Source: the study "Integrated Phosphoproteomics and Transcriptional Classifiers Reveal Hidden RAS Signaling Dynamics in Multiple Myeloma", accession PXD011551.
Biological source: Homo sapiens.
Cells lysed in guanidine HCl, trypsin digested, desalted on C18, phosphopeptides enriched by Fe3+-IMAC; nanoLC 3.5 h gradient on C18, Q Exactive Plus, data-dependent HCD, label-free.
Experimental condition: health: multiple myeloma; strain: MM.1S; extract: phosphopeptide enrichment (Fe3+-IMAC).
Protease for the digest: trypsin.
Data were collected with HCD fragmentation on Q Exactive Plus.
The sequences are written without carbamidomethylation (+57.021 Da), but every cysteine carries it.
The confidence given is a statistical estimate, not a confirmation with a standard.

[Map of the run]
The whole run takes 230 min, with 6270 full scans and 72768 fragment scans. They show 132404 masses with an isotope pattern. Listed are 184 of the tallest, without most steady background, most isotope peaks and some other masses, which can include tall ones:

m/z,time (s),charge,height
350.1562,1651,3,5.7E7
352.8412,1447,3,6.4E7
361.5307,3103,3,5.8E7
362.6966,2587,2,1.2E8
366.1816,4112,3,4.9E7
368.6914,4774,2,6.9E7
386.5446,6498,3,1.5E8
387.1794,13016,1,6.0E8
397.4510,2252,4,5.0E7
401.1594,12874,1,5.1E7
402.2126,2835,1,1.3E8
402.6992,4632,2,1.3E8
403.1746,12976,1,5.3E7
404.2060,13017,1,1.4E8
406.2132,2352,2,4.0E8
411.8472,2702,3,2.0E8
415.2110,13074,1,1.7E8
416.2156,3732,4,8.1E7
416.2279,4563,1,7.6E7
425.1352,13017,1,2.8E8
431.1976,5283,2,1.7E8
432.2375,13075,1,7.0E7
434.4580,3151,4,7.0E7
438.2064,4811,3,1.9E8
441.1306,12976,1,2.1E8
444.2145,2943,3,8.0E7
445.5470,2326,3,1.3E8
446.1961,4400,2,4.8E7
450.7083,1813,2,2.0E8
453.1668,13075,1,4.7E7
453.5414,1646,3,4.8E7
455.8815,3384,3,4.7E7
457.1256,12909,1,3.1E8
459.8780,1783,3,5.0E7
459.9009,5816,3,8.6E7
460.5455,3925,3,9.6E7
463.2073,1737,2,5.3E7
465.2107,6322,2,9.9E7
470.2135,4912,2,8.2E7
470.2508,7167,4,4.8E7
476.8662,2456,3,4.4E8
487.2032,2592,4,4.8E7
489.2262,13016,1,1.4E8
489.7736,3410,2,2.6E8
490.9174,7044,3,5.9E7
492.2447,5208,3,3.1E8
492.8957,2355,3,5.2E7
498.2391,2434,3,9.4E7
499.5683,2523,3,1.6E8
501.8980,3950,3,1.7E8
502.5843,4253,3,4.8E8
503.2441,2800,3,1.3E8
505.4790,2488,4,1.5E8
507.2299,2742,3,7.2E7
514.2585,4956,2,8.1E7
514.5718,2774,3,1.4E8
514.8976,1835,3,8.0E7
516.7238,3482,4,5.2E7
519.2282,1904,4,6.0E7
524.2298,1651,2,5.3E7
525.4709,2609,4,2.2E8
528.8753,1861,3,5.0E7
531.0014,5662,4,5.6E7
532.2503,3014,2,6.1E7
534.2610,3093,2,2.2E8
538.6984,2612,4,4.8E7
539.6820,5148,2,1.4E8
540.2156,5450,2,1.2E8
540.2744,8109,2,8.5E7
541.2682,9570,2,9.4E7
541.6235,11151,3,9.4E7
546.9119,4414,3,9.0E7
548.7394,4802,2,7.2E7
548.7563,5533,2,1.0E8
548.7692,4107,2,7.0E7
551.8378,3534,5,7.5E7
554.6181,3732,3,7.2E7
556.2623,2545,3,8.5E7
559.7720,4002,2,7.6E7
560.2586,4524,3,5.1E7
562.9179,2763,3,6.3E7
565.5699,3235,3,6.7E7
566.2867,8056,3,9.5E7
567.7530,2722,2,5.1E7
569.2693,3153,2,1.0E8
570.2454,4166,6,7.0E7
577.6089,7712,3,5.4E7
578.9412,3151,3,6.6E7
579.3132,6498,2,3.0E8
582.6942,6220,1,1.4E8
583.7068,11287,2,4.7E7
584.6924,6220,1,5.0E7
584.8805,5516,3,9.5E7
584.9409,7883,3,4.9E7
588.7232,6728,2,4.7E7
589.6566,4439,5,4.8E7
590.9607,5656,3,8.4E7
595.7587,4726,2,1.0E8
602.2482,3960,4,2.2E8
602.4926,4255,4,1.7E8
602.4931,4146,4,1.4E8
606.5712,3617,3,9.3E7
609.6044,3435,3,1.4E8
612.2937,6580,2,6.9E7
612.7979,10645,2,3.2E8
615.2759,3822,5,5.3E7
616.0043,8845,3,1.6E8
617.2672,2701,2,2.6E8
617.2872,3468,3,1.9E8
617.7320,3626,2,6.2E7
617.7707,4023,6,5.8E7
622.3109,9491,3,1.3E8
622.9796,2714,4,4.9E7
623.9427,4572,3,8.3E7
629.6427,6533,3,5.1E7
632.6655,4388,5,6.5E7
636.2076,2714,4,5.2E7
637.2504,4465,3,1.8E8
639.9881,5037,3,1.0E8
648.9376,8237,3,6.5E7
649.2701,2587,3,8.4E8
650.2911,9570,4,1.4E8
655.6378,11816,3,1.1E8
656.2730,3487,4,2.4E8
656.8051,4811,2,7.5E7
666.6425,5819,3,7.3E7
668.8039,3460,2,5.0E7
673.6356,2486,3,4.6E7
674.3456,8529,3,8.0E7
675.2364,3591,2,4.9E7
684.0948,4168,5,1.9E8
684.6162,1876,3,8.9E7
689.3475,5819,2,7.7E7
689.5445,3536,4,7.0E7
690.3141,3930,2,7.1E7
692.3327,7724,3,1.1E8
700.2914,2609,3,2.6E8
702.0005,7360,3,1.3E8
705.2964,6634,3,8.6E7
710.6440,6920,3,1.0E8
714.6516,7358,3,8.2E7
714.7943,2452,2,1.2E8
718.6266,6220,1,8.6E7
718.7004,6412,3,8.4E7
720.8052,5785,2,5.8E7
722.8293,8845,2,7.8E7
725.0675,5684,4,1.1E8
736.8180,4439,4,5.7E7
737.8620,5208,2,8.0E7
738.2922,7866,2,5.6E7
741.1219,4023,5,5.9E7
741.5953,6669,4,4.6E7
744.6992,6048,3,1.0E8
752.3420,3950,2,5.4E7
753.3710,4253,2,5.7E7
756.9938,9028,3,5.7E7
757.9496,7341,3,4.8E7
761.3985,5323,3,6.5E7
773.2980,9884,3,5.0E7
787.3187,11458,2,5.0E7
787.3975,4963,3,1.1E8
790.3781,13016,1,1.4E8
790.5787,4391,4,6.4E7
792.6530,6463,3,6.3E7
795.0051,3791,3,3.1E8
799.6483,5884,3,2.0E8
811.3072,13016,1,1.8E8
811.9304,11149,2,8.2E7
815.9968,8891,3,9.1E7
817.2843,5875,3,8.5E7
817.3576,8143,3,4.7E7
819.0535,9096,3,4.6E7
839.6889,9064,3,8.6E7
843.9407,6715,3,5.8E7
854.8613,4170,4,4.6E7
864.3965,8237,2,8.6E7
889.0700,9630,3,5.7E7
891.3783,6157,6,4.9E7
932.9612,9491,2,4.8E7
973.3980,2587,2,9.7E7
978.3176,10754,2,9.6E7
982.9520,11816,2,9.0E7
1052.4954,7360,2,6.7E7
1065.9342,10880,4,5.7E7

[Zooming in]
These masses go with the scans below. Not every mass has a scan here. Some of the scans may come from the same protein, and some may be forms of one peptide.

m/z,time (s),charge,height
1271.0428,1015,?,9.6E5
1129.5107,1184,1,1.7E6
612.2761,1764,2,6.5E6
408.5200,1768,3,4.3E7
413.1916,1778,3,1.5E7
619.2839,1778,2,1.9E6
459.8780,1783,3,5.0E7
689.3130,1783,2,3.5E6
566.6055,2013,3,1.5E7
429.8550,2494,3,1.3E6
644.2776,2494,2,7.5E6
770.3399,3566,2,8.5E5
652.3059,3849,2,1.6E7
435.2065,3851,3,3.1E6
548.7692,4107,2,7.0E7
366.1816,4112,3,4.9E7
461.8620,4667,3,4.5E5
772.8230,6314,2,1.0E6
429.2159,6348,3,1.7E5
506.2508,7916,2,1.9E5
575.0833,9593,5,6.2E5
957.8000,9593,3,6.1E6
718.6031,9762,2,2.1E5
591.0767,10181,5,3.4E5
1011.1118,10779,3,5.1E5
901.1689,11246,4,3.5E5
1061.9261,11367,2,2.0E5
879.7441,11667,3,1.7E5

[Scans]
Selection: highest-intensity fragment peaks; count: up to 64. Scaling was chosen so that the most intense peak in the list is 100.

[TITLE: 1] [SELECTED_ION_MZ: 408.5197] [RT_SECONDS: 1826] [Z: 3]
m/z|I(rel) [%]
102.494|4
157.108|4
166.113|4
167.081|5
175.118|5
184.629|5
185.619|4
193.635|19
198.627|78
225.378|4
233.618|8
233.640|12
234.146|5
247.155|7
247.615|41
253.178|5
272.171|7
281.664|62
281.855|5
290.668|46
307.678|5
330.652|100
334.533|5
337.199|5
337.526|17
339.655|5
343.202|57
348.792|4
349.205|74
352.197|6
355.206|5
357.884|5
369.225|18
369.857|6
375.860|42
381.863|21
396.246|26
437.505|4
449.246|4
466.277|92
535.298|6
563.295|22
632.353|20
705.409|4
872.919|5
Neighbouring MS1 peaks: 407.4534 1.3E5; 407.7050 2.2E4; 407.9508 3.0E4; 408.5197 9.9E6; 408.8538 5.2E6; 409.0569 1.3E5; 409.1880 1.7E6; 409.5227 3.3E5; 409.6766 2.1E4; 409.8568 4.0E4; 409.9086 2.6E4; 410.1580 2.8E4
Rank 1: RRT[+79.9663]PS[+79.9663]PPPR
Confidence: high
Protein: Serine/arginine repetitive matrix protein 1 (SRRM1, Q8IYB3)
Peak identities: y1 at 175.118, y2 at 272.171, y3 at 369.225, y4 at 466.277, y4²⁺ at 233.640, b2²⁺ at 157.108, b3²⁺ at 247.615, y3-NH3 at 352.197, y4-NH3 at 449.246, y5-H3PO4 at 535.298, y6-H3PO4 at 632.353, b3-H3PO4 at 396.246, b3-H3PO4²⁺ at 198.627, b4-H3PO4²⁺ at 247.155, b5-H3PO4²⁺ at 330.652, prec-H3PO4³⁺ at 375.860

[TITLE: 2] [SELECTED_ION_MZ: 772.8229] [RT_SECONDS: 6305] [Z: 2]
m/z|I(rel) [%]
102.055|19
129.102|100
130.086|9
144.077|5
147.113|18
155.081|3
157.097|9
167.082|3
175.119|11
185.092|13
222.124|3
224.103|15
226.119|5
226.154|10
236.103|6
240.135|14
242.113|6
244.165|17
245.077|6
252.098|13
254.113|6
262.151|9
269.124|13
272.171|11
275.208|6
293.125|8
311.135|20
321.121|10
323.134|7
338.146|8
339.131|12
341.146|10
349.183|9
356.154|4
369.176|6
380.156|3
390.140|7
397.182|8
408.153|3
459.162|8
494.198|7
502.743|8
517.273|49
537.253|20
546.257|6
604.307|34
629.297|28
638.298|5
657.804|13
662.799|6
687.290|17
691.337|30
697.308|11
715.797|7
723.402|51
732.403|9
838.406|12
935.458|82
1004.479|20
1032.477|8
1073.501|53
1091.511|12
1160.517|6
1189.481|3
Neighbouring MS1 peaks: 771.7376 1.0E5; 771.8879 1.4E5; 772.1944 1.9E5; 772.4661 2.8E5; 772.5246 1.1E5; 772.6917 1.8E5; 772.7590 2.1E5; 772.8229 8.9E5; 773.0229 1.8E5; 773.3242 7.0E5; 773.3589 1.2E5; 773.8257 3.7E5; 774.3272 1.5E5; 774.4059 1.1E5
Rank 1: NGPSSS[+79.9663]PFSSPASSR
Confidence: high
Protein: Nuclear envelope pore membrane protein POM 121C (POM121C, A8CG34) (or a close relative)
Peak identities: y1 at 175.119, y2 at 262.151, y3 at 349.183, y5 at 517.273, y6 at 604.307, y7 at 691.337, y8 at 838.406, y9 at 935.458, y11 at 1189.481, y13²⁺ at 687.290, y14²⁺ at 715.797, b3 at 269.124, b4 at 356.154, y10-H3PO4 at 1004.479, y10-H3PO4²⁺ at 502.743, y11-H3PO4 at 1091.511, y11-H3PO4²⁺ at 546.257, y13-H3PO4²⁺ at 638.298, b3-NH3 at 252.098, b4-H2O at 338.146, b4-NH3 at 339.131, a2 at 144.077, int(GPS-H2O) at 224.103, int(GPS) at 242.113

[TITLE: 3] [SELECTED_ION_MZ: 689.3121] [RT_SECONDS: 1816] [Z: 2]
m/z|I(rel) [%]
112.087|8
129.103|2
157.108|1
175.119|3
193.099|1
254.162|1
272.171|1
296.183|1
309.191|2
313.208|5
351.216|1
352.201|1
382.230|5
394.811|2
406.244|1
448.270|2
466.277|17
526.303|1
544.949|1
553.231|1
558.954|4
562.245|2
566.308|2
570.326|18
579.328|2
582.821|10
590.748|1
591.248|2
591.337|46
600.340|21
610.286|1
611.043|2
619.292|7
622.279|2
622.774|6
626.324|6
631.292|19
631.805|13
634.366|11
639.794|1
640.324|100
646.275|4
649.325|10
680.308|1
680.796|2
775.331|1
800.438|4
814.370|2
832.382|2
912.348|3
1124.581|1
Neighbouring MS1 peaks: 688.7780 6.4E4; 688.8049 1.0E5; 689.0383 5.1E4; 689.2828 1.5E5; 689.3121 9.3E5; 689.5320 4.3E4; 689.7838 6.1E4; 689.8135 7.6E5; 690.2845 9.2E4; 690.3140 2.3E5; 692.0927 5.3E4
Rank 1: RRS[+79.9663]PS[+79.9663]PAPPPR
Confidence: high
Protein: Serine/arginine repetitive matrix protein 1 (SRRM1, Q8IYB3)
Peak identities: y1 at 175.119, y2 at 272.171, y4 at 466.277, y6 at 634.366, b2 at 313.208, b7 at 912.348, y1-H2O at 157.108, y2-H2O at 254.162, y3-H2O at 351.216, y3-NH3 at 352.201, y8-H3PO4 at 800.438, b2-NH3 at 296.183, b3-H3PO4 at 382.230, b5-H3PO4 at 646.275, b7-H3PO4 at 814.370, prec-H3PO4²⁺ at 640.324, prec-H2O²⁺ at 680.308, prec-NH3²⁺ at 680.796, immonium R-NH3 at 112.087

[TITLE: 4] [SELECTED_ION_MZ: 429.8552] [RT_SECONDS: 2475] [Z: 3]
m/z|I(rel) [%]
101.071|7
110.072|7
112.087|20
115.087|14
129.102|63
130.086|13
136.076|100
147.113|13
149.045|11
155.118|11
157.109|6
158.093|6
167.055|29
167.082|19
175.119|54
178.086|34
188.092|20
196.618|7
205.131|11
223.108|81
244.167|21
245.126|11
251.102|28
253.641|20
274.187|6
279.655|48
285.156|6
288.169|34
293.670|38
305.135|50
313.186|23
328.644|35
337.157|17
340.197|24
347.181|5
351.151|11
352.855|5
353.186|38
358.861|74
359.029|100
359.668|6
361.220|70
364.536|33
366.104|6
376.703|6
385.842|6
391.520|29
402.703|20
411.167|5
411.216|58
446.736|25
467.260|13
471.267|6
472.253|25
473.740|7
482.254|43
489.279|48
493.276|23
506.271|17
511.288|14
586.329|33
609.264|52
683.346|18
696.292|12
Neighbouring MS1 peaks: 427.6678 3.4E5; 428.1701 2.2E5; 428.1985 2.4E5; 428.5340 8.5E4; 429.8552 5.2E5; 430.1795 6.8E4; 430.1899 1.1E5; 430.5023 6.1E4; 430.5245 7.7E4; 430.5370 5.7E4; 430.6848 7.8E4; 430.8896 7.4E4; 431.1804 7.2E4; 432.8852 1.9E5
Rank 1: KAAS[+79.9663]PS[+79.9663]PQSVR
Confidence: high
Protein: Serine/arginine repetitive matrix protein 1 (SRRM1, Q8IYB3)
Peak identities: y1 at 175.119, y2 at 274.187, y3 at 361.220, y4 at 489.279, y5 at 586.329, y5²⁺ at 293.670, y1-H2O at 157.109, y1-NH3 at 158.093, y4-H2O at 471.267, y4-NH3 at 472.253, y5-NH3²⁺ at 285.156, y7-H3PO4²⁺ at 376.703, b4-H3PO4 at 340.197, b7-H3PO4²⁺ at 351.151, immonium Q at 101.071, immonium R-NH3 at 112.087

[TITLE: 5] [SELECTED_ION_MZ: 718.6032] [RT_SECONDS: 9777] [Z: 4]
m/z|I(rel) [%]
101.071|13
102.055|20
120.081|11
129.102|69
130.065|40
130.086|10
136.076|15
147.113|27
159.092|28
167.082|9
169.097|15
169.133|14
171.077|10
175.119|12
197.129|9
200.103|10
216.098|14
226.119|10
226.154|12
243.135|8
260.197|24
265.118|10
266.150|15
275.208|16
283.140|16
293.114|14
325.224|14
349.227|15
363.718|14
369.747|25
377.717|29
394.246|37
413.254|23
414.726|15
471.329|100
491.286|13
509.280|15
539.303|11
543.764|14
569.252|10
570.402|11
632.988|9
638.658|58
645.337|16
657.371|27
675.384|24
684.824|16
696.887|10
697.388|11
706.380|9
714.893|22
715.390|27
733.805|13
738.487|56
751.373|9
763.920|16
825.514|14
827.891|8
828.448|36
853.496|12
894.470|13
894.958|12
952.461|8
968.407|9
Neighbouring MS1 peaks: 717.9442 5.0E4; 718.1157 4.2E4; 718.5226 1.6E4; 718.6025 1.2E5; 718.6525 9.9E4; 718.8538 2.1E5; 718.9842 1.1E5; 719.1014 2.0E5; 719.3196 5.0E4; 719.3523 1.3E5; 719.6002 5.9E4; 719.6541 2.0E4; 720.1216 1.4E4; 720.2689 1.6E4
Rank 1: KPPAPPS[+79.9663]PVQSQSPS[+79.9663]TNWSPAVPVKK
Confidence: very low
Also possible: KPPAPPSPVQSQS[+79.9663]PS[+79.9663]TNWSPAVPVKK, very low; KPPAPPSPVQSQS[+79.9663]PST[+79.9663]NWSPAVPVKK, very low; KPPAPPS[+79.9663]PVQSQSPST[+79.9663]NWSPAVPVKK, very low
Too few site-determining ions to place the modification firmly.
Protein: Serine/arginine repetitive matrix protein 1 (SRRM1, Q8IYB3), if the peptide is right
Peak identities for the first candidate: y1 at 147.113, y2 at 275.208, y4 at 471.329, y5 at 570.402, y7 at 738.487, y7²⁺ at 369.747, y8 at 825.514, b2 at 226.154, b4 at 394.246, y1-H2O at 129.102, y1-NH3 at 130.086, y13-H3PO4²⁺ at 696.887, b7-H3PO4 at 657.371, b8-H3PO4²⁺ at 377.717, b9-H3PO4 at 853.496, int(PPA) at 266.150, int(PVK) at 325.224, immonium Q at 101.071, immonium W at 159.092, y13-H3PO4²⁺+i at 697.388

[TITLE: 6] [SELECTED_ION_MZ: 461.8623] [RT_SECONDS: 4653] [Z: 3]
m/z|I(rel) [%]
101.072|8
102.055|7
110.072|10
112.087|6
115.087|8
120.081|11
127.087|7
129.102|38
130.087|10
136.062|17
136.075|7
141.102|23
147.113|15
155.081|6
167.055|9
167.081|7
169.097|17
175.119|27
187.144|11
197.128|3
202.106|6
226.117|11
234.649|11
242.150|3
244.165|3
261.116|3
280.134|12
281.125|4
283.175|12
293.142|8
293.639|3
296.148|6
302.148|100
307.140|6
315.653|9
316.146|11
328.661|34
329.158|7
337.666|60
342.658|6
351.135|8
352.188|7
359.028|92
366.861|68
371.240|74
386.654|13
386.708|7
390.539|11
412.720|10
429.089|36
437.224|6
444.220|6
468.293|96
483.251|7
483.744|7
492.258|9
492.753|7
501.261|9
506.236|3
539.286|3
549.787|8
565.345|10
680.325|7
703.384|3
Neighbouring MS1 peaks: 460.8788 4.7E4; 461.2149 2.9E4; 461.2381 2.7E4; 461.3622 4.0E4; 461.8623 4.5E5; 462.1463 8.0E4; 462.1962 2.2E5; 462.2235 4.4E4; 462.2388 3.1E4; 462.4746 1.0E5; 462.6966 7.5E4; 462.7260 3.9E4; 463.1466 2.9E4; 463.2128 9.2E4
Rank 1: APQTS[+79.9663]SS[+79.9663]PPPVR
Confidence: very low
Also possible: APQTSS[+79.9663]S[+79.9663]PPPVR, very low; APQTS[+79.9663]S[+79.9663]SPPPVR, very low; APQT[+79.9663]SSS[+79.9663]PPPVR, very low
Too few site-determining ions to place the modification firmly.
Protein: Serine/arginine repetitive matrix protein 1 (SRRM1, Q8IYB3), if the peptide is right
Peak identities for the first candidate: y1 at 175.119, y3 at 371.240, y4 at 468.293, y4²⁺ at 234.649, y5 at 565.345, y5²⁺ at 283.175, b2 at 169.097, a2 at 141.102, immonium Q at 101.072, immonium R-NH3 at 112.087

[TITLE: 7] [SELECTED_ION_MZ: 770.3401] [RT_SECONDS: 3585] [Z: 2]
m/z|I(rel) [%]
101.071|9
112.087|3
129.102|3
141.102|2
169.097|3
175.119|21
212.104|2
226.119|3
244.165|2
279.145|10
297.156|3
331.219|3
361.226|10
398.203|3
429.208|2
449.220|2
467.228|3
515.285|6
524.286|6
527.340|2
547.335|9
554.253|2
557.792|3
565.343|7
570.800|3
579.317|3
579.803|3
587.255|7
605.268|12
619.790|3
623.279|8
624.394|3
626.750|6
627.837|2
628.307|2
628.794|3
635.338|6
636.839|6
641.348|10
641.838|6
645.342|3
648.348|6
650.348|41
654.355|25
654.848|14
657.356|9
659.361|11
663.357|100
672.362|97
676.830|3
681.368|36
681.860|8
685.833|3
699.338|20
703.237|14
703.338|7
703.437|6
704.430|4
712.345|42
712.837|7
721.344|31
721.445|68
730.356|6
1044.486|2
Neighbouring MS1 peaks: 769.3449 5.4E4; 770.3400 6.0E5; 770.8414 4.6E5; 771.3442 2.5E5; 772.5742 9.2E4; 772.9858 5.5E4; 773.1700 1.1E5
Rank 1: APQTS[+79.9663]SS[+79.9663]PPPVRR
Confidence: medium
Also possible: APQTSS[+79.9663]S[+79.9663]PPPVRR, very low
Too few site-determining ions to place the modification firmly.
Protein: Serine/arginine repetitive matrix protein 1 (SRRM1, Q8IYB3)
Peak identities for the first candidate: y1 at 175.119, y2 at 331.219, y4 at 527.340, y5 at 624.394, y6 at 721.445, y6²⁺ at 361.226, b2 at 169.097, b3 at 297.156, b4 at 398.203, y12-H3PO4²⁺ at 685.833, b3-H2O at 279.145, b5-H3PO4 at 467.228, b6-H3PO4 at 554.253, a2 at 141.102, prec-H3PO4²⁺ at 721.344, int(PPPVR) at 547.335, immonium Q at 101.071, immonium R-NH3 at 112.087

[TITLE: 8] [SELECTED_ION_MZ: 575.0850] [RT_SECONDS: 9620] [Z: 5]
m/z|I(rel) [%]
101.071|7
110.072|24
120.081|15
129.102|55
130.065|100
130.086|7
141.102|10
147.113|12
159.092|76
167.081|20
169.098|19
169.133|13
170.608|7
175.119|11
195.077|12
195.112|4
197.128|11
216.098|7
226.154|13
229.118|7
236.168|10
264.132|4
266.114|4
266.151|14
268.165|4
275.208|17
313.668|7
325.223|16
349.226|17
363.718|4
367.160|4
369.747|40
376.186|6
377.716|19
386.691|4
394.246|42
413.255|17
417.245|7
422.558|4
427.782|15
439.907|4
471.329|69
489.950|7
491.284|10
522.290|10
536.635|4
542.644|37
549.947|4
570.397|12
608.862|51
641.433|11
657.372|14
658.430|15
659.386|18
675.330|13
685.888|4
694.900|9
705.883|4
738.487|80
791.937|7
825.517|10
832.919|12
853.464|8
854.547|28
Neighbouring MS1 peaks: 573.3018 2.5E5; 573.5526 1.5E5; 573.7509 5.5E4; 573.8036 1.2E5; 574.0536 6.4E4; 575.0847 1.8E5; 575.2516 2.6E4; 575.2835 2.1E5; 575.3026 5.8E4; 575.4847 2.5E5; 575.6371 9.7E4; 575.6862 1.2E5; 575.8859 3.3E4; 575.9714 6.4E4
Rank 1: KPPAPPS[+79.9663]PVQSQSPS[+79.9663]TNWSPAVPVKK
Confidence: very low
Also possible: KPPAPPS[+79.9663]PVQSQS[+79.9663]PSTNWSPAVPVKK, very low; KPPAPPS[+79.9663]PVQS[+79.9663]QSPSTNWSPAVPVKK, very low; KPPAPPS[+79.9663]PVQSQSPST[+79.9663]NWSPAVPVKK, very low
Too few site-determining ions to place the modification firmly.
Protein: Serine/arginine repetitive matrix protein 1 (SRRM1, Q8IYB3)
Peak identities for the first candidate: y1 at 147.113, y2 at 275.208, y4 at 471.329, y4²⁺ at 236.168, y5 at 570.397, y6 at 641.433, y7 at 738.487, y7²⁺ at 369.747, y8 at 825.517, b2 at 226.154, b4 at 394.246, y1-H2O at 129.102, y1-NH3 at 130.086, b7-H3PO4 at 657.372, b8-H3PO4²⁺ at 377.716, b10-H3PO4²⁺ at 491.284, int(PPA) at 266.151, int(PAV) at 268.165, int(PVK) at 325.223, immonium Q at 101.071, immonium W at 159.092

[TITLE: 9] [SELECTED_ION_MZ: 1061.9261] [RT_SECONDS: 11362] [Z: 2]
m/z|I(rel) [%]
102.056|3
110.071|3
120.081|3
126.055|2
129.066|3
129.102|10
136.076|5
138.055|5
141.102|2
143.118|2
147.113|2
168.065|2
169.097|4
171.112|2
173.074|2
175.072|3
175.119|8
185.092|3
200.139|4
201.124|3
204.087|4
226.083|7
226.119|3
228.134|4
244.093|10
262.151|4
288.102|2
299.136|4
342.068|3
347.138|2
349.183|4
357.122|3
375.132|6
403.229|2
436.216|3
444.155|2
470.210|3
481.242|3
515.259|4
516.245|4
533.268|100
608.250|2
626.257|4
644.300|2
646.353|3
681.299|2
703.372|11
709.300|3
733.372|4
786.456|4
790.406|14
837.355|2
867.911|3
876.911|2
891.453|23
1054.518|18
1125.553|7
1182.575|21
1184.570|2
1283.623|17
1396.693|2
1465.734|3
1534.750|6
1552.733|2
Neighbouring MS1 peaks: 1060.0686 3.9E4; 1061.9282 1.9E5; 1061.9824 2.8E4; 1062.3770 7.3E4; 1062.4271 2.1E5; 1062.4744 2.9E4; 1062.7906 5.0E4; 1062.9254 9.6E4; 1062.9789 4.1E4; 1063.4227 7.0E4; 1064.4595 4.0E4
Rank 1: SSS[+79.9663]MSS[+79.9663]LTGAYTSGIPSSSR
Confidence: medium
Also possible: SSS[+79.9663]MS[+79.9663]SLTGAYTSGIPSSSR, very low; SS[+79.9663]SMSS[+79.9663]LTGAYTSGIPSSSR, very low
Too few site-determining ions to place the modification firmly.
Protein: Nuclear envelope pore membrane protein POM 121C (POM121C, A8CG34)
Peak identities for the first candidate: y1 at 175.119, y2 at 262.151, y3 at 349.183, y4 at 436.216, y5 at 533.268, y6 at 646.353, y7 at 703.372, y8 at 790.406, y9 at 891.453, y10 at 1054.518, y11 at 1125.553, y12 at 1182.575, y13 at 1283.623, b2 at 175.072, b3 at 342.068, y5-H2O at 515.259, y5-NH3 at 516.245, y15-H3PO4 at 1465.734, y15-H3PO4²⁺ at 733.372, b3-H3PO4 at 244.093, b4-H3PO4 at 375.132, int(GA) at 129.066, int(GI-CO) at 143.118, int(GI) at 171.112, int(PS) at 185.092, immonium Y at 136.076

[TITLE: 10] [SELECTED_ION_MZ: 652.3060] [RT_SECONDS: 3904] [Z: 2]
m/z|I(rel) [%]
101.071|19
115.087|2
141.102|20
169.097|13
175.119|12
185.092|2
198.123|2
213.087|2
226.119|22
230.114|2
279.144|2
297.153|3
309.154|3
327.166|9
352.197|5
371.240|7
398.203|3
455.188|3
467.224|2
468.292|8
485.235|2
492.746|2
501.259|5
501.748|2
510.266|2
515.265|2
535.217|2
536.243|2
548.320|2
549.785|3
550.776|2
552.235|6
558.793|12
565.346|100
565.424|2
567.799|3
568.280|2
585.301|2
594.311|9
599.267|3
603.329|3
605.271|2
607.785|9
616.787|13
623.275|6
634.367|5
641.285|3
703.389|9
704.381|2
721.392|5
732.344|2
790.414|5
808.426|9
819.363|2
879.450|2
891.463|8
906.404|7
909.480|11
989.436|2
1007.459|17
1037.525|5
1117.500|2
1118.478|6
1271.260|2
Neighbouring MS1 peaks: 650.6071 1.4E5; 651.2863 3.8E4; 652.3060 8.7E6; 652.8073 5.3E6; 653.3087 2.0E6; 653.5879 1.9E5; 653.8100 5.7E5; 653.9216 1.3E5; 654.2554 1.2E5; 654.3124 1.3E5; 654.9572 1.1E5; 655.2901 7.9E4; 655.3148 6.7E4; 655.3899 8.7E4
Rank 1: APQTSSS[+79.9663]PPPVR
Confidence: high
Protein: Serine/arginine repetitive matrix protein 1 (SRRM1, Q8IYB3)
Peak identities: y1 at 175.119, y3 at 371.240, y4 at 468.292, y5 at 565.346, y6 at 732.344, y8 at 906.404, y9 at 1007.459, y11²⁺ at 616.787, b2 at 169.097, b3 at 297.153, b4 at 398.203, b5 at 485.235, y5-NH3 at 548.320, y6-H3PO4 at 634.367, y7-H3PO4 at 721.392, y8-H3PO4 at 808.426, y9-H3PO4 at 909.480, y9-H2O at 989.436, y10-H2O at 1117.500, y10-NH3 at 1118.478, y11-H3PO4²⁺ at 567.799, y11-H2O²⁺ at 607.785, b3-H2O at 279.144, b5-H2O at 467.224, b7-H3PO4 at 641.285, a2 at 141.102, int(PQ-CO) at 198.123, int(PQ) at 226.119, int(QT) at 230.114, int(PQT-H2O) at 309.154, int(PQT) at 327.166, immonium Q at 101.071

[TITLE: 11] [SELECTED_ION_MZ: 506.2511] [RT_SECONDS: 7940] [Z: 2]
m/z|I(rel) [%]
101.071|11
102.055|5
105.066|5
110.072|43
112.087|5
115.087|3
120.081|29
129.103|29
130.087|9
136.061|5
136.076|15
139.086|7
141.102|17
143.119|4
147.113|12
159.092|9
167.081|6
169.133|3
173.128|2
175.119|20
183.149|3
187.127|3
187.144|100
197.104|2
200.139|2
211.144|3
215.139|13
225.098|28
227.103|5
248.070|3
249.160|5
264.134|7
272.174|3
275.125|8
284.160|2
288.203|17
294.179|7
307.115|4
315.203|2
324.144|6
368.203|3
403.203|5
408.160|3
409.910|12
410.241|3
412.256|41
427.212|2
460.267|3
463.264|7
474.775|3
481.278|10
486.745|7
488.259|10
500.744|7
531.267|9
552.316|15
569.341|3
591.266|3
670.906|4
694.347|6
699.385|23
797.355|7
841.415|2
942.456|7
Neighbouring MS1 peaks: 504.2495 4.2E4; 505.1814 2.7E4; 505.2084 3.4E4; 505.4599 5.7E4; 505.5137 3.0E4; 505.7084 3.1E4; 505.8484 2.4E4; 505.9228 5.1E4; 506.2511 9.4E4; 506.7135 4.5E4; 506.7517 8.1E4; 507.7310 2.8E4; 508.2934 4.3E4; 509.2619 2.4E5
Rank 1: TLFAS[+79.9663]PPAK
Confidence: high
Protein: Nuclear envelope pore membrane protein POM 121C (POM121C, A8CG34)
Peak identities: y1 at 147.113, y3 at 315.203, y4 at 412.256, y7 at 797.355, b2 at 215.139, y1-H2O at 129.103, y1-NH3 at 130.087, y2-H2O at 200.139, y5-H3PO4 at 481.278, y6-H3PO4 at 552.316, y7-H3PO4 at 699.385, a2 at 187.144, immonium F at 120.081

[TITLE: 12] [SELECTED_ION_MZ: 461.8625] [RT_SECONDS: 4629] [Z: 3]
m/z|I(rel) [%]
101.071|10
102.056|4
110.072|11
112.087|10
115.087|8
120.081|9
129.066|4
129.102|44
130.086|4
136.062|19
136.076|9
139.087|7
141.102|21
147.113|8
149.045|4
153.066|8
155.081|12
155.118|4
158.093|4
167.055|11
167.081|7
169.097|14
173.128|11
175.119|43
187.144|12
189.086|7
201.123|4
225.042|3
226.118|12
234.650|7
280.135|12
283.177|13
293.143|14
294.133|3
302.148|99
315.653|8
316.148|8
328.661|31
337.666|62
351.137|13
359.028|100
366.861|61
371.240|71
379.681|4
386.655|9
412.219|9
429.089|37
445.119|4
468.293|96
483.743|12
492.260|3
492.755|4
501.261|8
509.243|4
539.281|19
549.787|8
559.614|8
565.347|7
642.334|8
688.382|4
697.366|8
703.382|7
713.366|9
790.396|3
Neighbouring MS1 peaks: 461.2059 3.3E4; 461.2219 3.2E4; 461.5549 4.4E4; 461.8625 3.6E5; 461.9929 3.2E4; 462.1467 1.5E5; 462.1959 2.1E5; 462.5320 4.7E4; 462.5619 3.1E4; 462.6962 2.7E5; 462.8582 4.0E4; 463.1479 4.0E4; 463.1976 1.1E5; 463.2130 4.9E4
Rank 1: APQTS[+79.9663]SS[+79.9663]PPPVR
Confidence: very low
Also possible: APQTS[+79.9663]S[+79.9663]SPPPVR, very low; APQTSS[+79.9663]S[+79.9663]PPPVR, very low; APQT[+79.9663]SSS[+79.9663]PPPVR, very low
Too few site-determining ions to place the modification firmly.
Protein: Serine/arginine repetitive matrix protein 1 (SRRM1, Q8IYB3), if the peptide is right
Peak identities for the first candidate: y1 at 175.119, y3 at 371.240, y4 at 468.293, y4²⁺ at 234.650, y5 at 565.347, y5²⁺ at 283.177, b2 at 169.097, y1-NH3 at 158.093, a2 at 141.102, immonium Q at 101.071, immonium R-NH3 at 112.087

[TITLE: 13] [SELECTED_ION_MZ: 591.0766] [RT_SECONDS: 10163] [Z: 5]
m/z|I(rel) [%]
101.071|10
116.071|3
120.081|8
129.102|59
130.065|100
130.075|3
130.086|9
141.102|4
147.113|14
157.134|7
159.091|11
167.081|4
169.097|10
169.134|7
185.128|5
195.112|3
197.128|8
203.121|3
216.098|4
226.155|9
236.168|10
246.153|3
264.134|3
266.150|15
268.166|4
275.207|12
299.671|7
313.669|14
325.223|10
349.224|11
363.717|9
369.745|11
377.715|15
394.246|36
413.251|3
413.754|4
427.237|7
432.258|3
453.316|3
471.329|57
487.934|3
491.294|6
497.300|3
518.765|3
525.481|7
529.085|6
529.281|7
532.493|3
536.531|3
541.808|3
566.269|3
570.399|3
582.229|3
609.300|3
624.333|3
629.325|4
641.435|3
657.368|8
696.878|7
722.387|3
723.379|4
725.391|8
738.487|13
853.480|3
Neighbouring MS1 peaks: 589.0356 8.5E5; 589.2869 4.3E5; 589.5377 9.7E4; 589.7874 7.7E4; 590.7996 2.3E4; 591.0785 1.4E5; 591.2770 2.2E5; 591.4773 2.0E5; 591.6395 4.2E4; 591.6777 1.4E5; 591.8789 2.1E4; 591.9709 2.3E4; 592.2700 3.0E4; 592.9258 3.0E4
Rank 1: KPPAPPS[+79.9663]PVQSQS[+79.9663]PSTNWS[+79.9663]PAVPVKK
Confidence: medium
Also possible: KPPAPPS[+79.9663]PVQS[+79.9663]QSPSTNWS[+79.9663]PAVPVKK, very low
Too few site-determining ions to place the modification firmly.
Protein: Serine/arginine repetitive matrix protein 1 (SRRM1, Q8IYB3)
Peak identities for the first candidate: y1 at 147.113, y2 at 275.207, y4 at 471.329, y4²⁺ at 236.168, y5 at 570.399, y6 at 641.435, y7 at 738.487, y7²⁺ at 369.745, b2 at 226.155, b4 at 394.246, b5 at 491.294, b5²⁺ at 246.153, y1-H2O at 129.102, y1-NH3 at 130.086, y4-H2O at 453.316, y9-H3PO4²⁺ at 497.300, y13-H3PO4²⁺ at 696.878, b7-H3PO4 at 657.368, b8-H3PO4²⁺ at 377.715, int(PPA) at 266.150, int(PAV) at 268.166, int(PVK) at 325.223, immonium Q at 101.071, immonium W at 159.091

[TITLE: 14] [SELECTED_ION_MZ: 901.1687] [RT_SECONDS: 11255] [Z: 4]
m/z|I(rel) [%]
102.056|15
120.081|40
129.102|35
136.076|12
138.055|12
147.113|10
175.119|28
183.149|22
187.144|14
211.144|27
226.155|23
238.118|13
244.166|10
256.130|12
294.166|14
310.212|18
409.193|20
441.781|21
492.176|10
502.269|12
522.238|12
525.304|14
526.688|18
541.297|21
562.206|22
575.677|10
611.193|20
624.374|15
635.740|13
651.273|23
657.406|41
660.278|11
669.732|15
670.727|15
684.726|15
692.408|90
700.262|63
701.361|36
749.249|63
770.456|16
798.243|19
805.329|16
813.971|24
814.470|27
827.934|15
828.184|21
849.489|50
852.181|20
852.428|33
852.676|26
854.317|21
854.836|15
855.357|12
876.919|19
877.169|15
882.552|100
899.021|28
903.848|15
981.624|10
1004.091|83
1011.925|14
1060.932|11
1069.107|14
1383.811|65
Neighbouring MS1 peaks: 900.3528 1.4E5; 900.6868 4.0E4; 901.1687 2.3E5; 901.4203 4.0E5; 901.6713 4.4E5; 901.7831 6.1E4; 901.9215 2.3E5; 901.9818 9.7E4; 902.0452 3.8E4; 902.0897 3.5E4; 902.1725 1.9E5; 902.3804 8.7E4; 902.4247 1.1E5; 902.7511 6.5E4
Rank 1: RHDS[+79.9663]SGS[+79.9663]GHS[+79.9663]AFEPLVASGVPASFVPKPGSLKR
Confidence: very low
Also possible: RHDS[+79.9663]S[+79.9663]GSGHS[+79.9663]AFEPLVASGVPASFVPKPGSLKR, very low; RHDSS[+79.9663]GS[+79.9663]GHS[+79.9663]AFEPLVASGVPASFVPKPGSLKR, very low
Too few site-determining ions to place the modification firmly.
Protein: Nuclear envelope pore membrane protein POM 121C (POM121C, A8CG34)
Peak identities for the first candidate: y1 at 175.119, y6 at 657.406, y8 at 882.552, y8²⁺ at 441.781, y9 at 981.624, y13 at 1383.811, y13²⁺ at 692.408, y15²⁺ at 770.456, y16²⁺ at 813.971, y17²⁺ at 849.489, y18²⁺ at 899.021, y20²⁺ at 1004.091, y20³⁺ at 669.732, b2 at 294.166, b3 at 409.193, b13²⁺ at 798.243, b9-H3PO4²⁺ at 492.176, b10-H3PO4²⁺ at 575.677, b11-H3PO4²⁺ at 611.193, b12-H3PO4²⁺ at 684.726, b13-H3PO4²⁺ at 749.249, b15-H3PO4²⁺ at 854.317, b16-H3PO4²⁺ at 903.848, b20-H3PO4²⁺ at 1060.932, int(PL-CO) at 183.149, int(PL) at 211.144, int(PK) at 226.155, int(PAS-H2O) at 238.118, int(PAS) at 256.130, int(PLV) at 310.212, int(PASFV) at 502.269, int(PLVASG) at 525.304, immonium E at 102.056, immonium F at 120.081, y16²⁺+i at 814.470

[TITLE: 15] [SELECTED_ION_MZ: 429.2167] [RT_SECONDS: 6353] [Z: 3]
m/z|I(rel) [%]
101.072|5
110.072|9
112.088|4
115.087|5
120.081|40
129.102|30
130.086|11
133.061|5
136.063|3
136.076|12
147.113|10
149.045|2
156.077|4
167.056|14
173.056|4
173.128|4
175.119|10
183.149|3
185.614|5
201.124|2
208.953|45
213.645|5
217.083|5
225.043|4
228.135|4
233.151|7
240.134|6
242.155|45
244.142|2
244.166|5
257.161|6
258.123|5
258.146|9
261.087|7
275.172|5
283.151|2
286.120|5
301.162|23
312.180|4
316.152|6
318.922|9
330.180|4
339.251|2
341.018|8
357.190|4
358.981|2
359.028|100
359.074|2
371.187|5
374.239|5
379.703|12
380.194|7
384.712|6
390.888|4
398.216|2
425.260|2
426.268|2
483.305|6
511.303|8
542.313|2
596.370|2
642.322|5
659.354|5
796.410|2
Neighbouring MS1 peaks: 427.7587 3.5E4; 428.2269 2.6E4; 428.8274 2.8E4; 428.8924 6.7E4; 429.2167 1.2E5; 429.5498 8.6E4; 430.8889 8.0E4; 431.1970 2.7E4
Rank 1: GSRPLS[+79.9663]SFVQK
Confidence: low
Also possible: GSRPLSS[+79.9663]FVQK, low
Too few site-determining ions to place the modification firmly.
Protein: Nuclear envelope pore membrane protein POM 121C (POM121C, A8CG34)
Peak identities for the first candidate: y1 at 147.113, y2 at 275.172, y3 at 374.239, b3 at 301.162, b4 at 398.216, b5 at 511.303, y1-H2O at 129.102, y1-NH3 at 130.086, y2-H2O at 257.161, y2-NH3 at 258.146, b3-H2O at 283.151, a5 at 483.305, immonium Q at 101.072, immonium R-NH3 at 112.088, immonium F at 120.081

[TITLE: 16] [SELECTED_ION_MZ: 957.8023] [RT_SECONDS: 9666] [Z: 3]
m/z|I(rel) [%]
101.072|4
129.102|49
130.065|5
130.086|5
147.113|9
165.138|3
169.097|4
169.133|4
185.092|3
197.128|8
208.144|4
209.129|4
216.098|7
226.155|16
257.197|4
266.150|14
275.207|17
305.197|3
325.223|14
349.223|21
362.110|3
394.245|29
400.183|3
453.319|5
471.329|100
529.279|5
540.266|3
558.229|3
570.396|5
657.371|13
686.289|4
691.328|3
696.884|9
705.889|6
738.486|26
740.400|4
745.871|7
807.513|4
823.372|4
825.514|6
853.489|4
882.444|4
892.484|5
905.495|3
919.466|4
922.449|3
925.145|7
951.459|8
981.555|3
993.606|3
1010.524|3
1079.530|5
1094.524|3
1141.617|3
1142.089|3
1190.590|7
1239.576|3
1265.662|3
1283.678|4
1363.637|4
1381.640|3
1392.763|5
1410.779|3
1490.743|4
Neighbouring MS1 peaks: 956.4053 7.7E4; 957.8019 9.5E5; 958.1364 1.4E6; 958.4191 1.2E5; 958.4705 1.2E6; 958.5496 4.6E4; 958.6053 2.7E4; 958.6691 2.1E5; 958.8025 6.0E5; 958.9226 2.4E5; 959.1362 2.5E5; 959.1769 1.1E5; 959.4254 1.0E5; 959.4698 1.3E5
Rank 1: KPPAPPS[+79.9663]PVQSQSPSTNWS[+79.9663]PAVPVKK
Confidence: low
Also possible: KPPAPPS[+79.9663]PVQSQSPS[+79.9663]TNWSPAVPVKK, very low; KPPAPPS[+79.9663]PVQSQSPST[+79.9663]NWSPAVPVKK, very low
Too few site-determining ions to place the modification firmly.
Protein: Serine/arginine repetitive matrix protein 1 (SRRM1, Q8IYB3)
Peak identities for the first candidate: y1 at 147.113, y2 at 275.207, y4 at 471.329, y5 at 570.396, y7 at 738.486, y13 at 1490.743, y13²⁺ at 745.871, y22²⁺ at 1239.576, b2 at 226.155, b4 at 394.245, b10 at 1079.530, b10²⁺ at 540.266, b13 at 1381.640, b13²⁺ at 691.328, y1-H2O at 129.102, y1-NH3 at 130.086, y2-H2O at 257.197, y4-H2O at 453.319, y8-H3PO4 at 807.513, y13-H3PO4 at 1392.763, y13-H3PO4²⁺ at 696.884, y14-H3PO4²⁺ at 740.400, y22-H3PO4²⁺ at 1190.590, b2-H2O at 208.144, b2-NH3 at 209.129, b3-H2O at 305.197, b7-H3PO4 at 657.371, b9-H3PO4 at 853.489, b10-H3PO4 at 981.555, b13-H3PO4 at 1283.678, b13-H2O at 1363.637, prec-H3PO4³⁺ at 925.145, int(PA) at 169.097, int(PV-CO) at 169.133, int(SP) at 185.092, int(PV) at 197.128, int(QS) at 216.098, int(PPA) at 266.150, int(PVK) at 325.223, int(PPS[+79.9663]) at 362.110, int(SQSP) at 400.183, int(PPS[+79.9663]PV) at 558.229, int(PPS[+79.9663]PVQ) at 686.289, immonium Q at 101.072

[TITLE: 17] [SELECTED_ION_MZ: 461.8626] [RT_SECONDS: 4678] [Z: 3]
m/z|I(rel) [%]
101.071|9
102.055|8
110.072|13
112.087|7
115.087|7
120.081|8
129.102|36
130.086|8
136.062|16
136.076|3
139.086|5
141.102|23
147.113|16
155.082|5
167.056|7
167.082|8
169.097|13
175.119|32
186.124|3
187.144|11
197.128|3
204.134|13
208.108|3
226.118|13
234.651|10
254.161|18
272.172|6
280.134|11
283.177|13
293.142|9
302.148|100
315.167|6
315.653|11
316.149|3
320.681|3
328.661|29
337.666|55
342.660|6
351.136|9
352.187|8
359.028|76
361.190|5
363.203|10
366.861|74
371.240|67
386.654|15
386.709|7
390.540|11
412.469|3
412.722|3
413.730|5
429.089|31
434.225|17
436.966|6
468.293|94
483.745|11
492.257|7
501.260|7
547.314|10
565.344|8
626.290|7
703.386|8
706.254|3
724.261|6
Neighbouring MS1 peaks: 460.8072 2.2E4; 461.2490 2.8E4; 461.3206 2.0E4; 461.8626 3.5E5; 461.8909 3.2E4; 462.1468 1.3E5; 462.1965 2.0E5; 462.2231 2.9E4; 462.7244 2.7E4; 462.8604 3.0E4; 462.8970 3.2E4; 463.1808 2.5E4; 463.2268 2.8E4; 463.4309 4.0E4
Rank 1: APQTS[+79.9663]SS[+79.9663]PPPVR
Confidence: very low
Also possible: APQTS[+79.9663]S[+79.9663]SPPPVR, very low; APQTSS[+79.9663]S[+79.9663]PPPVR, very low; APQT[+79.9663]SSS[+79.9663]PPPVR, very low
Too few site-determining ions to place the modification firmly.
Protein: Serine/arginine repetitive matrix protein 1 (SRRM1, Q8IYB3), if the peptide is right
Peak identities for the first candidate: y1 at 175.119, y3 at 371.240, y3²⁺ at 186.124, y4 at 468.293, y4²⁺ at 234.651, y5 at 565.344, y5²⁺ at 283.177, b2 at 169.097, a2 at 141.102, immonium Q at 101.071, immonium R-NH3 at 112.087

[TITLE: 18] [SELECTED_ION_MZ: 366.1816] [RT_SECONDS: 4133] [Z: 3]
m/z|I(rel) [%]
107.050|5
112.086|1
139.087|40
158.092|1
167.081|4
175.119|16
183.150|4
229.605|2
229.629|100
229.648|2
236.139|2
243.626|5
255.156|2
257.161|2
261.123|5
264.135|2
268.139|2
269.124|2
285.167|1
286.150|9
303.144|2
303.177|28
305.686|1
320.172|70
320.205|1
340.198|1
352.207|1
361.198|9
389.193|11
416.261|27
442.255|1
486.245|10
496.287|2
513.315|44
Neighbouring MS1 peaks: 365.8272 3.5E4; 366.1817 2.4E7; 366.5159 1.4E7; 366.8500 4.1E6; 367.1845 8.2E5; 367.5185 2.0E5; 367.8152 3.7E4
Rank 1: RYS[+79.9663]PPIQR
Confidence: high
Protein: Serine/arginine repetitive matrix protein 1 (SRRM1, Q8IYB3)
Peak identities: y1 at 175.119, y2 at 303.177, y3 at 416.261, y4 at 513.315, y4²⁺ at 257.161, y5²⁺ at 305.686, b2 at 320.172, y1-NH3 at 158.092, y2-H2O at 285.167, y2-NH3 at 286.150, y4-NH3 at 496.287, y6-H3PO4²⁺ at 340.198, b2-NH3 at 303.144, b4-H3PO4 at 486.245, b4-H3PO4²⁺ at 243.626, immonium R-NH3 at 112.086

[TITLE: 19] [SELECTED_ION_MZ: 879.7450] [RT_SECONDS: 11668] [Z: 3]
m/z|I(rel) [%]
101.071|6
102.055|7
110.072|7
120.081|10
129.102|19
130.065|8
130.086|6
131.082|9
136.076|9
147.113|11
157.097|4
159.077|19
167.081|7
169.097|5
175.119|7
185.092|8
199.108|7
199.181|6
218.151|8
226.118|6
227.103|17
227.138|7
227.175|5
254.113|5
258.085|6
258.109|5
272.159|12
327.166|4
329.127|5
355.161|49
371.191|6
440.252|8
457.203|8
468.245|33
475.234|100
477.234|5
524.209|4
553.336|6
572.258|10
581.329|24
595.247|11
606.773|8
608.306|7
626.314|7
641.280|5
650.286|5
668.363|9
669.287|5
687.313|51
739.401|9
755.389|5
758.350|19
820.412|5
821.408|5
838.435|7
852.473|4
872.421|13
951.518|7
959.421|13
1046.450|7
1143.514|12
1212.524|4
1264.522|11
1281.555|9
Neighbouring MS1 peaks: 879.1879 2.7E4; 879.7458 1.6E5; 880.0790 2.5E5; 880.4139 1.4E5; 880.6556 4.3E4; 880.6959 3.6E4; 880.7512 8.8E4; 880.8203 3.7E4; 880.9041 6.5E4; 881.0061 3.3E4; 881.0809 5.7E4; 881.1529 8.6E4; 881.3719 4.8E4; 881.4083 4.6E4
Rank 1: SAIPEQIISSTLSS[+79.9663]PSSNAPDPCAK
Confidence: fairly high
Also possible: SAIPEQIISSTLS[+79.9663]SPSSNAPDPCAK, very low
Too few site-determining ions to place the modification firmly.
Protein: Nuclear envelope pore membrane protein POM 121C (POM121C, A8CG34) (or a close relative)
Peak identities for the first candidate: y1 at 147.113, y2 at 218.151, y4 at 475.234, y6 at 687.313, y7 at 758.350, y9 at 959.421, y10 at 1046.450, y11 at 1143.514, y11²⁺ at 572.258, b2 at 159.077, b3 at 272.159, b6 at 626.314, b7 at 739.401, b8 at 852.473, y1-H2O at 129.102, y1-NH3 at 130.086, y12-H3PO4 at 1212.524, y12-H3PO4²⁺ at 606.773, y13-H3PO4²⁺ at 650.286, b6-H2O at 608.306, a2 at 131.082, int(PS-CO) at 157.097, int(PS-H2O) at 167.081, int(AP) at 169.097, int(PS) at 185.092, int(PE-CO) at 199.108, int(II-CO) at 199.181, int(PE) at 227.103, int(II) at 227.175, int(EQ) at 258.109, int(PCA) at 329.127, int(PEQ) at 355.161, int(EQI) at 371.191, int(PSSNA) at 457.203, int(IPEQ) at 468.245, int(PEQII) at 581.329, int(PEQIIS) at 668.363, immonium Q at 101.071, immonium E at 102.055

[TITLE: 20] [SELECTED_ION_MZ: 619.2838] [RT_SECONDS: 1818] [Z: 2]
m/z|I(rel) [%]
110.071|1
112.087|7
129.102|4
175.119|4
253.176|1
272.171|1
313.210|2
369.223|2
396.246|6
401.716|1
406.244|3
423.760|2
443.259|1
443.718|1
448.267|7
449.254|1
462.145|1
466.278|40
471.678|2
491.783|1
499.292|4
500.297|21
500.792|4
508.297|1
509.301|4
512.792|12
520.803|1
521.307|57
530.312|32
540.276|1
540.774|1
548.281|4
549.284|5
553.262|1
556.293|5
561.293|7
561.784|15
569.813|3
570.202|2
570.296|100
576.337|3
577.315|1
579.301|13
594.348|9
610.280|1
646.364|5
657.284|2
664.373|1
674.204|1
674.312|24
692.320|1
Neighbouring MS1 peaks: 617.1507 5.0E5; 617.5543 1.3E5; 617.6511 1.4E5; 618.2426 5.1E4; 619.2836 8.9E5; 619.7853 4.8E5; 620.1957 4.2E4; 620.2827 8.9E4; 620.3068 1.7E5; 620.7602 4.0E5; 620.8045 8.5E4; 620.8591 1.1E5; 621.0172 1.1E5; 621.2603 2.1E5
Rank 1: RRT[+79.9663]PT[+79.9663]PPPR
Confidence: high
Protein: Serine/arginine repetitive matrix protein 1 (SRRM1, Q8IYB3)
Peak identities: y1 at 175.119, y2 at 272.171, y3 at 369.223, y4 at 466.278, b2 at 313.210, y4-H2O at 448.267, y4-NH3 at 449.254, y6-H3PO4 at 646.364, b3-H3PO4 at 396.246, b5-H3PO4 at 674.312, prec-H3PO4²⁺ at 570.296, prec-H2O²⁺ at 610.280, immonium R-NH3 at 112.087

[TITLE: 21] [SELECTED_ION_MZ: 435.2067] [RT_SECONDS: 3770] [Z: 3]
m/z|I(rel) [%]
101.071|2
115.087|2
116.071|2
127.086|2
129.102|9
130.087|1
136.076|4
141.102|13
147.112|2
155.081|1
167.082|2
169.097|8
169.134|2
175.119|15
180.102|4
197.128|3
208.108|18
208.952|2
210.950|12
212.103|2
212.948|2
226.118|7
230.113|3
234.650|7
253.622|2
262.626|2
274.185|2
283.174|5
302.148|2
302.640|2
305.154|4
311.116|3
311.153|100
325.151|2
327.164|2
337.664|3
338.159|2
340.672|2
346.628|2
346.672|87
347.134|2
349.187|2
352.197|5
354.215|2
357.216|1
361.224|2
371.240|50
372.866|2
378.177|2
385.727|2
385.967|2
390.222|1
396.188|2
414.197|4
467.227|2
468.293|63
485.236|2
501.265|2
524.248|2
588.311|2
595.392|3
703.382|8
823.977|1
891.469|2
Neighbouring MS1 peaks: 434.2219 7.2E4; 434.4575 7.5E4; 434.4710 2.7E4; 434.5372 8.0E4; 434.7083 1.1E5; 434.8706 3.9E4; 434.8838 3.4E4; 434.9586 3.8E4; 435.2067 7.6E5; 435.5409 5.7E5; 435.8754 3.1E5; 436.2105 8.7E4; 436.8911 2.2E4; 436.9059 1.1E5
Rank 1: APQTSSS[+79.9663]PPPVR
Confidence: low
Also possible: APQTSS[+79.9663]SPPPVR, low; APQTS[+79.9663]SSPPPVR, very low
Too few site-determining ions to place the modification firmly.
Protein: Serine/arginine repetitive matrix protein 1 (SRRM1, Q8IYB3)
Peak identities for the first candidate: y1 at 175.119, y2 at 274.185, y3 at 371.240, y4 at 468.293, y4²⁺ at 234.650, y5²⁺ at 283.174, b2 at 169.097, b5 at 485.236, y3-NH3 at 354.215, b5-H2O at 467.227, a2 at 141.102, int(PQT) at 327.164, int(PQTS) at 414.197, immonium Q at 101.071

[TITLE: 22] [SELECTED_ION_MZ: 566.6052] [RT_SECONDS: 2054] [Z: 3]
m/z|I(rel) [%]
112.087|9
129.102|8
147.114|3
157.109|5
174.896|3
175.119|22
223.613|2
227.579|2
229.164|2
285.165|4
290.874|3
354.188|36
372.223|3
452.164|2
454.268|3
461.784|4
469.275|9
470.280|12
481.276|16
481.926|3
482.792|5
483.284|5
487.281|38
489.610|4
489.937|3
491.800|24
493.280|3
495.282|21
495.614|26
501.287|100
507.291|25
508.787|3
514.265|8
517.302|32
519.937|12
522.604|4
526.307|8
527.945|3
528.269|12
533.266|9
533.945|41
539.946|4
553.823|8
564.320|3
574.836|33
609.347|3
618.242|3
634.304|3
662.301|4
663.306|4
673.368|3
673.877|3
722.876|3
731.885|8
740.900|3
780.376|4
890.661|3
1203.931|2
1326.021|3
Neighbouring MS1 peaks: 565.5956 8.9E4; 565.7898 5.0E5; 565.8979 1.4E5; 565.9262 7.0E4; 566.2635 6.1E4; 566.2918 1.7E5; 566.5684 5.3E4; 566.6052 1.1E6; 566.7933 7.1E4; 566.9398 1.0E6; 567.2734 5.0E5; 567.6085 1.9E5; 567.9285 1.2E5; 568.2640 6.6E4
Rank 1: RQS[+79.9663]PS[+79.9663]PSTRPIRR
Confidence: medium
Also possible: RQS[+79.9663]PSPS[+79.9663]TRPIRR, very low
Too few site-determining ions to place the modification firmly.
Protein: Serine/arginine repetitive matrix protein 1 (SRRM1, Q8IYB3)
Peak identities for the first candidate: y1 at 175.119, y8²⁺ at 491.800, b2 at 285.165, b3 at 452.164, y1-H2O at 157.109, y8-H2O²⁺ at 482.792, y8-NH3²⁺ at 483.284, y9-H3PO4²⁺ at 526.307, y10-H3PO4²⁺ at 574.836, b3-H3PO4 at 354.188, b5-H3PO4 at 618.242, prec-H3PO4³⁺ at 533.945, immonium R-NH3 at 112.087

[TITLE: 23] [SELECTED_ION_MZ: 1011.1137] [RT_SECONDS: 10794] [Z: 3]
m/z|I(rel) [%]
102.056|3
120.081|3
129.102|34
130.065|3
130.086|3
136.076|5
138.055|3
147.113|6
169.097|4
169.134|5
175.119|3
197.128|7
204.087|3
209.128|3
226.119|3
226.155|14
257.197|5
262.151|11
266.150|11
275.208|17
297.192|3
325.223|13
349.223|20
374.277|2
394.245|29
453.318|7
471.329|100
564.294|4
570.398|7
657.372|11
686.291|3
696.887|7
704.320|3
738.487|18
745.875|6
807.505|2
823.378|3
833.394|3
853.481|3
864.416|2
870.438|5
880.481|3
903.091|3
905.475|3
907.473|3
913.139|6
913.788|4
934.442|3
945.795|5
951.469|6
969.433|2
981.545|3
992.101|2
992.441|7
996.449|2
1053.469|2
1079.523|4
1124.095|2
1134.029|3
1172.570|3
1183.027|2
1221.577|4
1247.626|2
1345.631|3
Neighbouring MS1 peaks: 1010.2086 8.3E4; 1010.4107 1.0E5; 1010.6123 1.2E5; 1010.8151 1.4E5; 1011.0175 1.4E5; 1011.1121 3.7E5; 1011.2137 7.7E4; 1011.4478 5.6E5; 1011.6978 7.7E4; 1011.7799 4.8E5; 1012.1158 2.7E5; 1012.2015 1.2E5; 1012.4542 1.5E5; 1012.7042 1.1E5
Rank 1: KPPAPPS[+79.9663]PVQS[+79.9663]QS[+79.9663]PSTNWS[+79.9663]PAVPVKK
Confidence: fairly high
Protein: Serine/arginine repetitive matrix protein 1 (SRRM1, Q8IYB3)
Peak identities: y1 at 147.113, y2 at 275.208, y3 at 374.277, y4 at 471.329, y5 at 570.398, y7 at 738.487, y13²⁺ at 745.875, b2 at 226.155, b4 at 394.245, b9 at 951.469, b10 at 1079.523, y1-H2O at 129.102, y1-NH3 at 130.086, y2-H2O at 257.197, y4-H2O at 453.318, y8-H3PO4 at 807.505, y13-H3PO4²⁺ at 696.887, b2-NH3 at 209.128, b7-H3PO4 at 657.372, b9-NH3 at 934.442, b10-H3PO4 at 981.545, int(PA) at 169.097, int(PV-CO) at 169.134, int(PV) at 197.128, int(PPA) at 266.150, int(PVK) at 325.223, int(PPS[+79.9663]PVQ) at 686.291

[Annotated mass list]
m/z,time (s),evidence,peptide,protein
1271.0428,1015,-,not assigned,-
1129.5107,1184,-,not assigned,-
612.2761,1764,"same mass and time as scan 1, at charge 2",RRT[+79.9663]PS[+79.9663]PPPR,SRRM1
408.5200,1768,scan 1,RRT[+79.9663]PS[+79.9663]PPPR,SRRM1
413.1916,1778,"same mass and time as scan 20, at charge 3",RRT[+79.9663]PT[+79.9663]PPPR,SRRM1
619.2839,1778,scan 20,RRT[+79.9663]PT[+79.9663]PPPR,SRRM1
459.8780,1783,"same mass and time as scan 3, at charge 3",RRS[+79.9663]PS[+79.9663]PAPPPR,SRRM1
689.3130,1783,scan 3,RRS[+79.9663]PS[+79.9663]PAPPPR,SRRM1
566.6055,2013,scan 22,RQS[+79.9663]PS[+79.9663]PSTRPIRR (site uncertain),SRRM1
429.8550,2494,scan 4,KAAS[+79.9663]PS[+79.9663]PQSVR,SRRM1
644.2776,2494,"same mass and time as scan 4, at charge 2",KAAS[+79.9663]PS[+79.9663]PQSVR,SRRM1
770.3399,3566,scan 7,APQTS[+79.9663]SS[+79.9663]PPPVRR (site uncertain),SRRM1
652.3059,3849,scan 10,APQTSSS[+79.9663]PPPVR,SRRM1
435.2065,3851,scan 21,APQTSSS[+79.9663]PPPVR (site uncertain),SRRM1
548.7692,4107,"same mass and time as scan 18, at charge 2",RYS[+79.9663]PPIQR,SRRM1
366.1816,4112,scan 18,RYS[+79.9663]PPIQR,SRRM1
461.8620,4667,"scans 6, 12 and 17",APQTS[+79.9663]SS[+79.9663]PPPVR (only a guess),"SRRM1, if the peptide is right"
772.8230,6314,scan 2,NGPSSS[+79.9663]PFSSPASSR,POM121C (or a close relative)
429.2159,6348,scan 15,GSRPLS[+79.9663]SFVQK (site uncertain),POM121C
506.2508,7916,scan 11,TLFAS[+79.9663]PPAK,POM121C
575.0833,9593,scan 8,KPPAPPS[+79.9663]PVQSQSPS[+79.9663]TNWSPAVPVKK (site uncertain),SRRM1
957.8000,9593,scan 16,KPPAPPS[+79.9663]PVQSQSPSTNWS[+79.9663]PAVPVKK (site uncertain),SRRM1
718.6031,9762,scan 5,KPPAPPS[+79.9663]PVQSQSPS[+79.9663]TNWSPAVPVKK (only a guess),"SRRM1, if the peptide is right"
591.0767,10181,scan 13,KPPAPPS[+79.9663]PVQSQS[+79.9663]PSTNWS[+79.9663]PAVPVKK (site uncertain),SRRM1
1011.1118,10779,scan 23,KPPAPPS[+79.9663]PVQS[+79.9663]QS[+79.9663]PSTNWS[+79.9663]PAVPVKK,SRRM1
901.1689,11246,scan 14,RHDS[+79.9663]SGS[+79.9663]GHS[+79.9663]AFEPLVASGVPASFVPKPGSLKR (site uncertain),POM121C
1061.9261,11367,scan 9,SSS[+79.9663]MSS[+79.9663]LTGAYTSGIPSSSR (site uncertain),POM121C
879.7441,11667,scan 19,SAIPEQIISSTLSS[+79.9663]PSSNAPDPCAK (site uncertain),POM121C (or a close relative)

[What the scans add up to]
- Scans 1, 3, 4, 7, 8, 10, 13, 16, 18, 20, 21, 22 and 23: 9 peptides of Serine/arginine repetitive matrix protein 1 (SRRM1, Q8IYB3). These scans cover residues 558-568, 570-587, 595-602, 690-702, 711-723, 735-745 and 763-788 of its 904 residues. Scans 5, 6, 12 and 17 may belong here too.
- Scans 2, 9, 11, 14, 15 and 19: 6 peptides of Nuclear envelope pore membrane protein POM 121C (POM121C, A8CG34). These scans cover residues 75-85, 91-99, 262-286, 319-351, 368-387 and 407-421 of its 1229 residues. 2 of the peptides could also come from a close relative.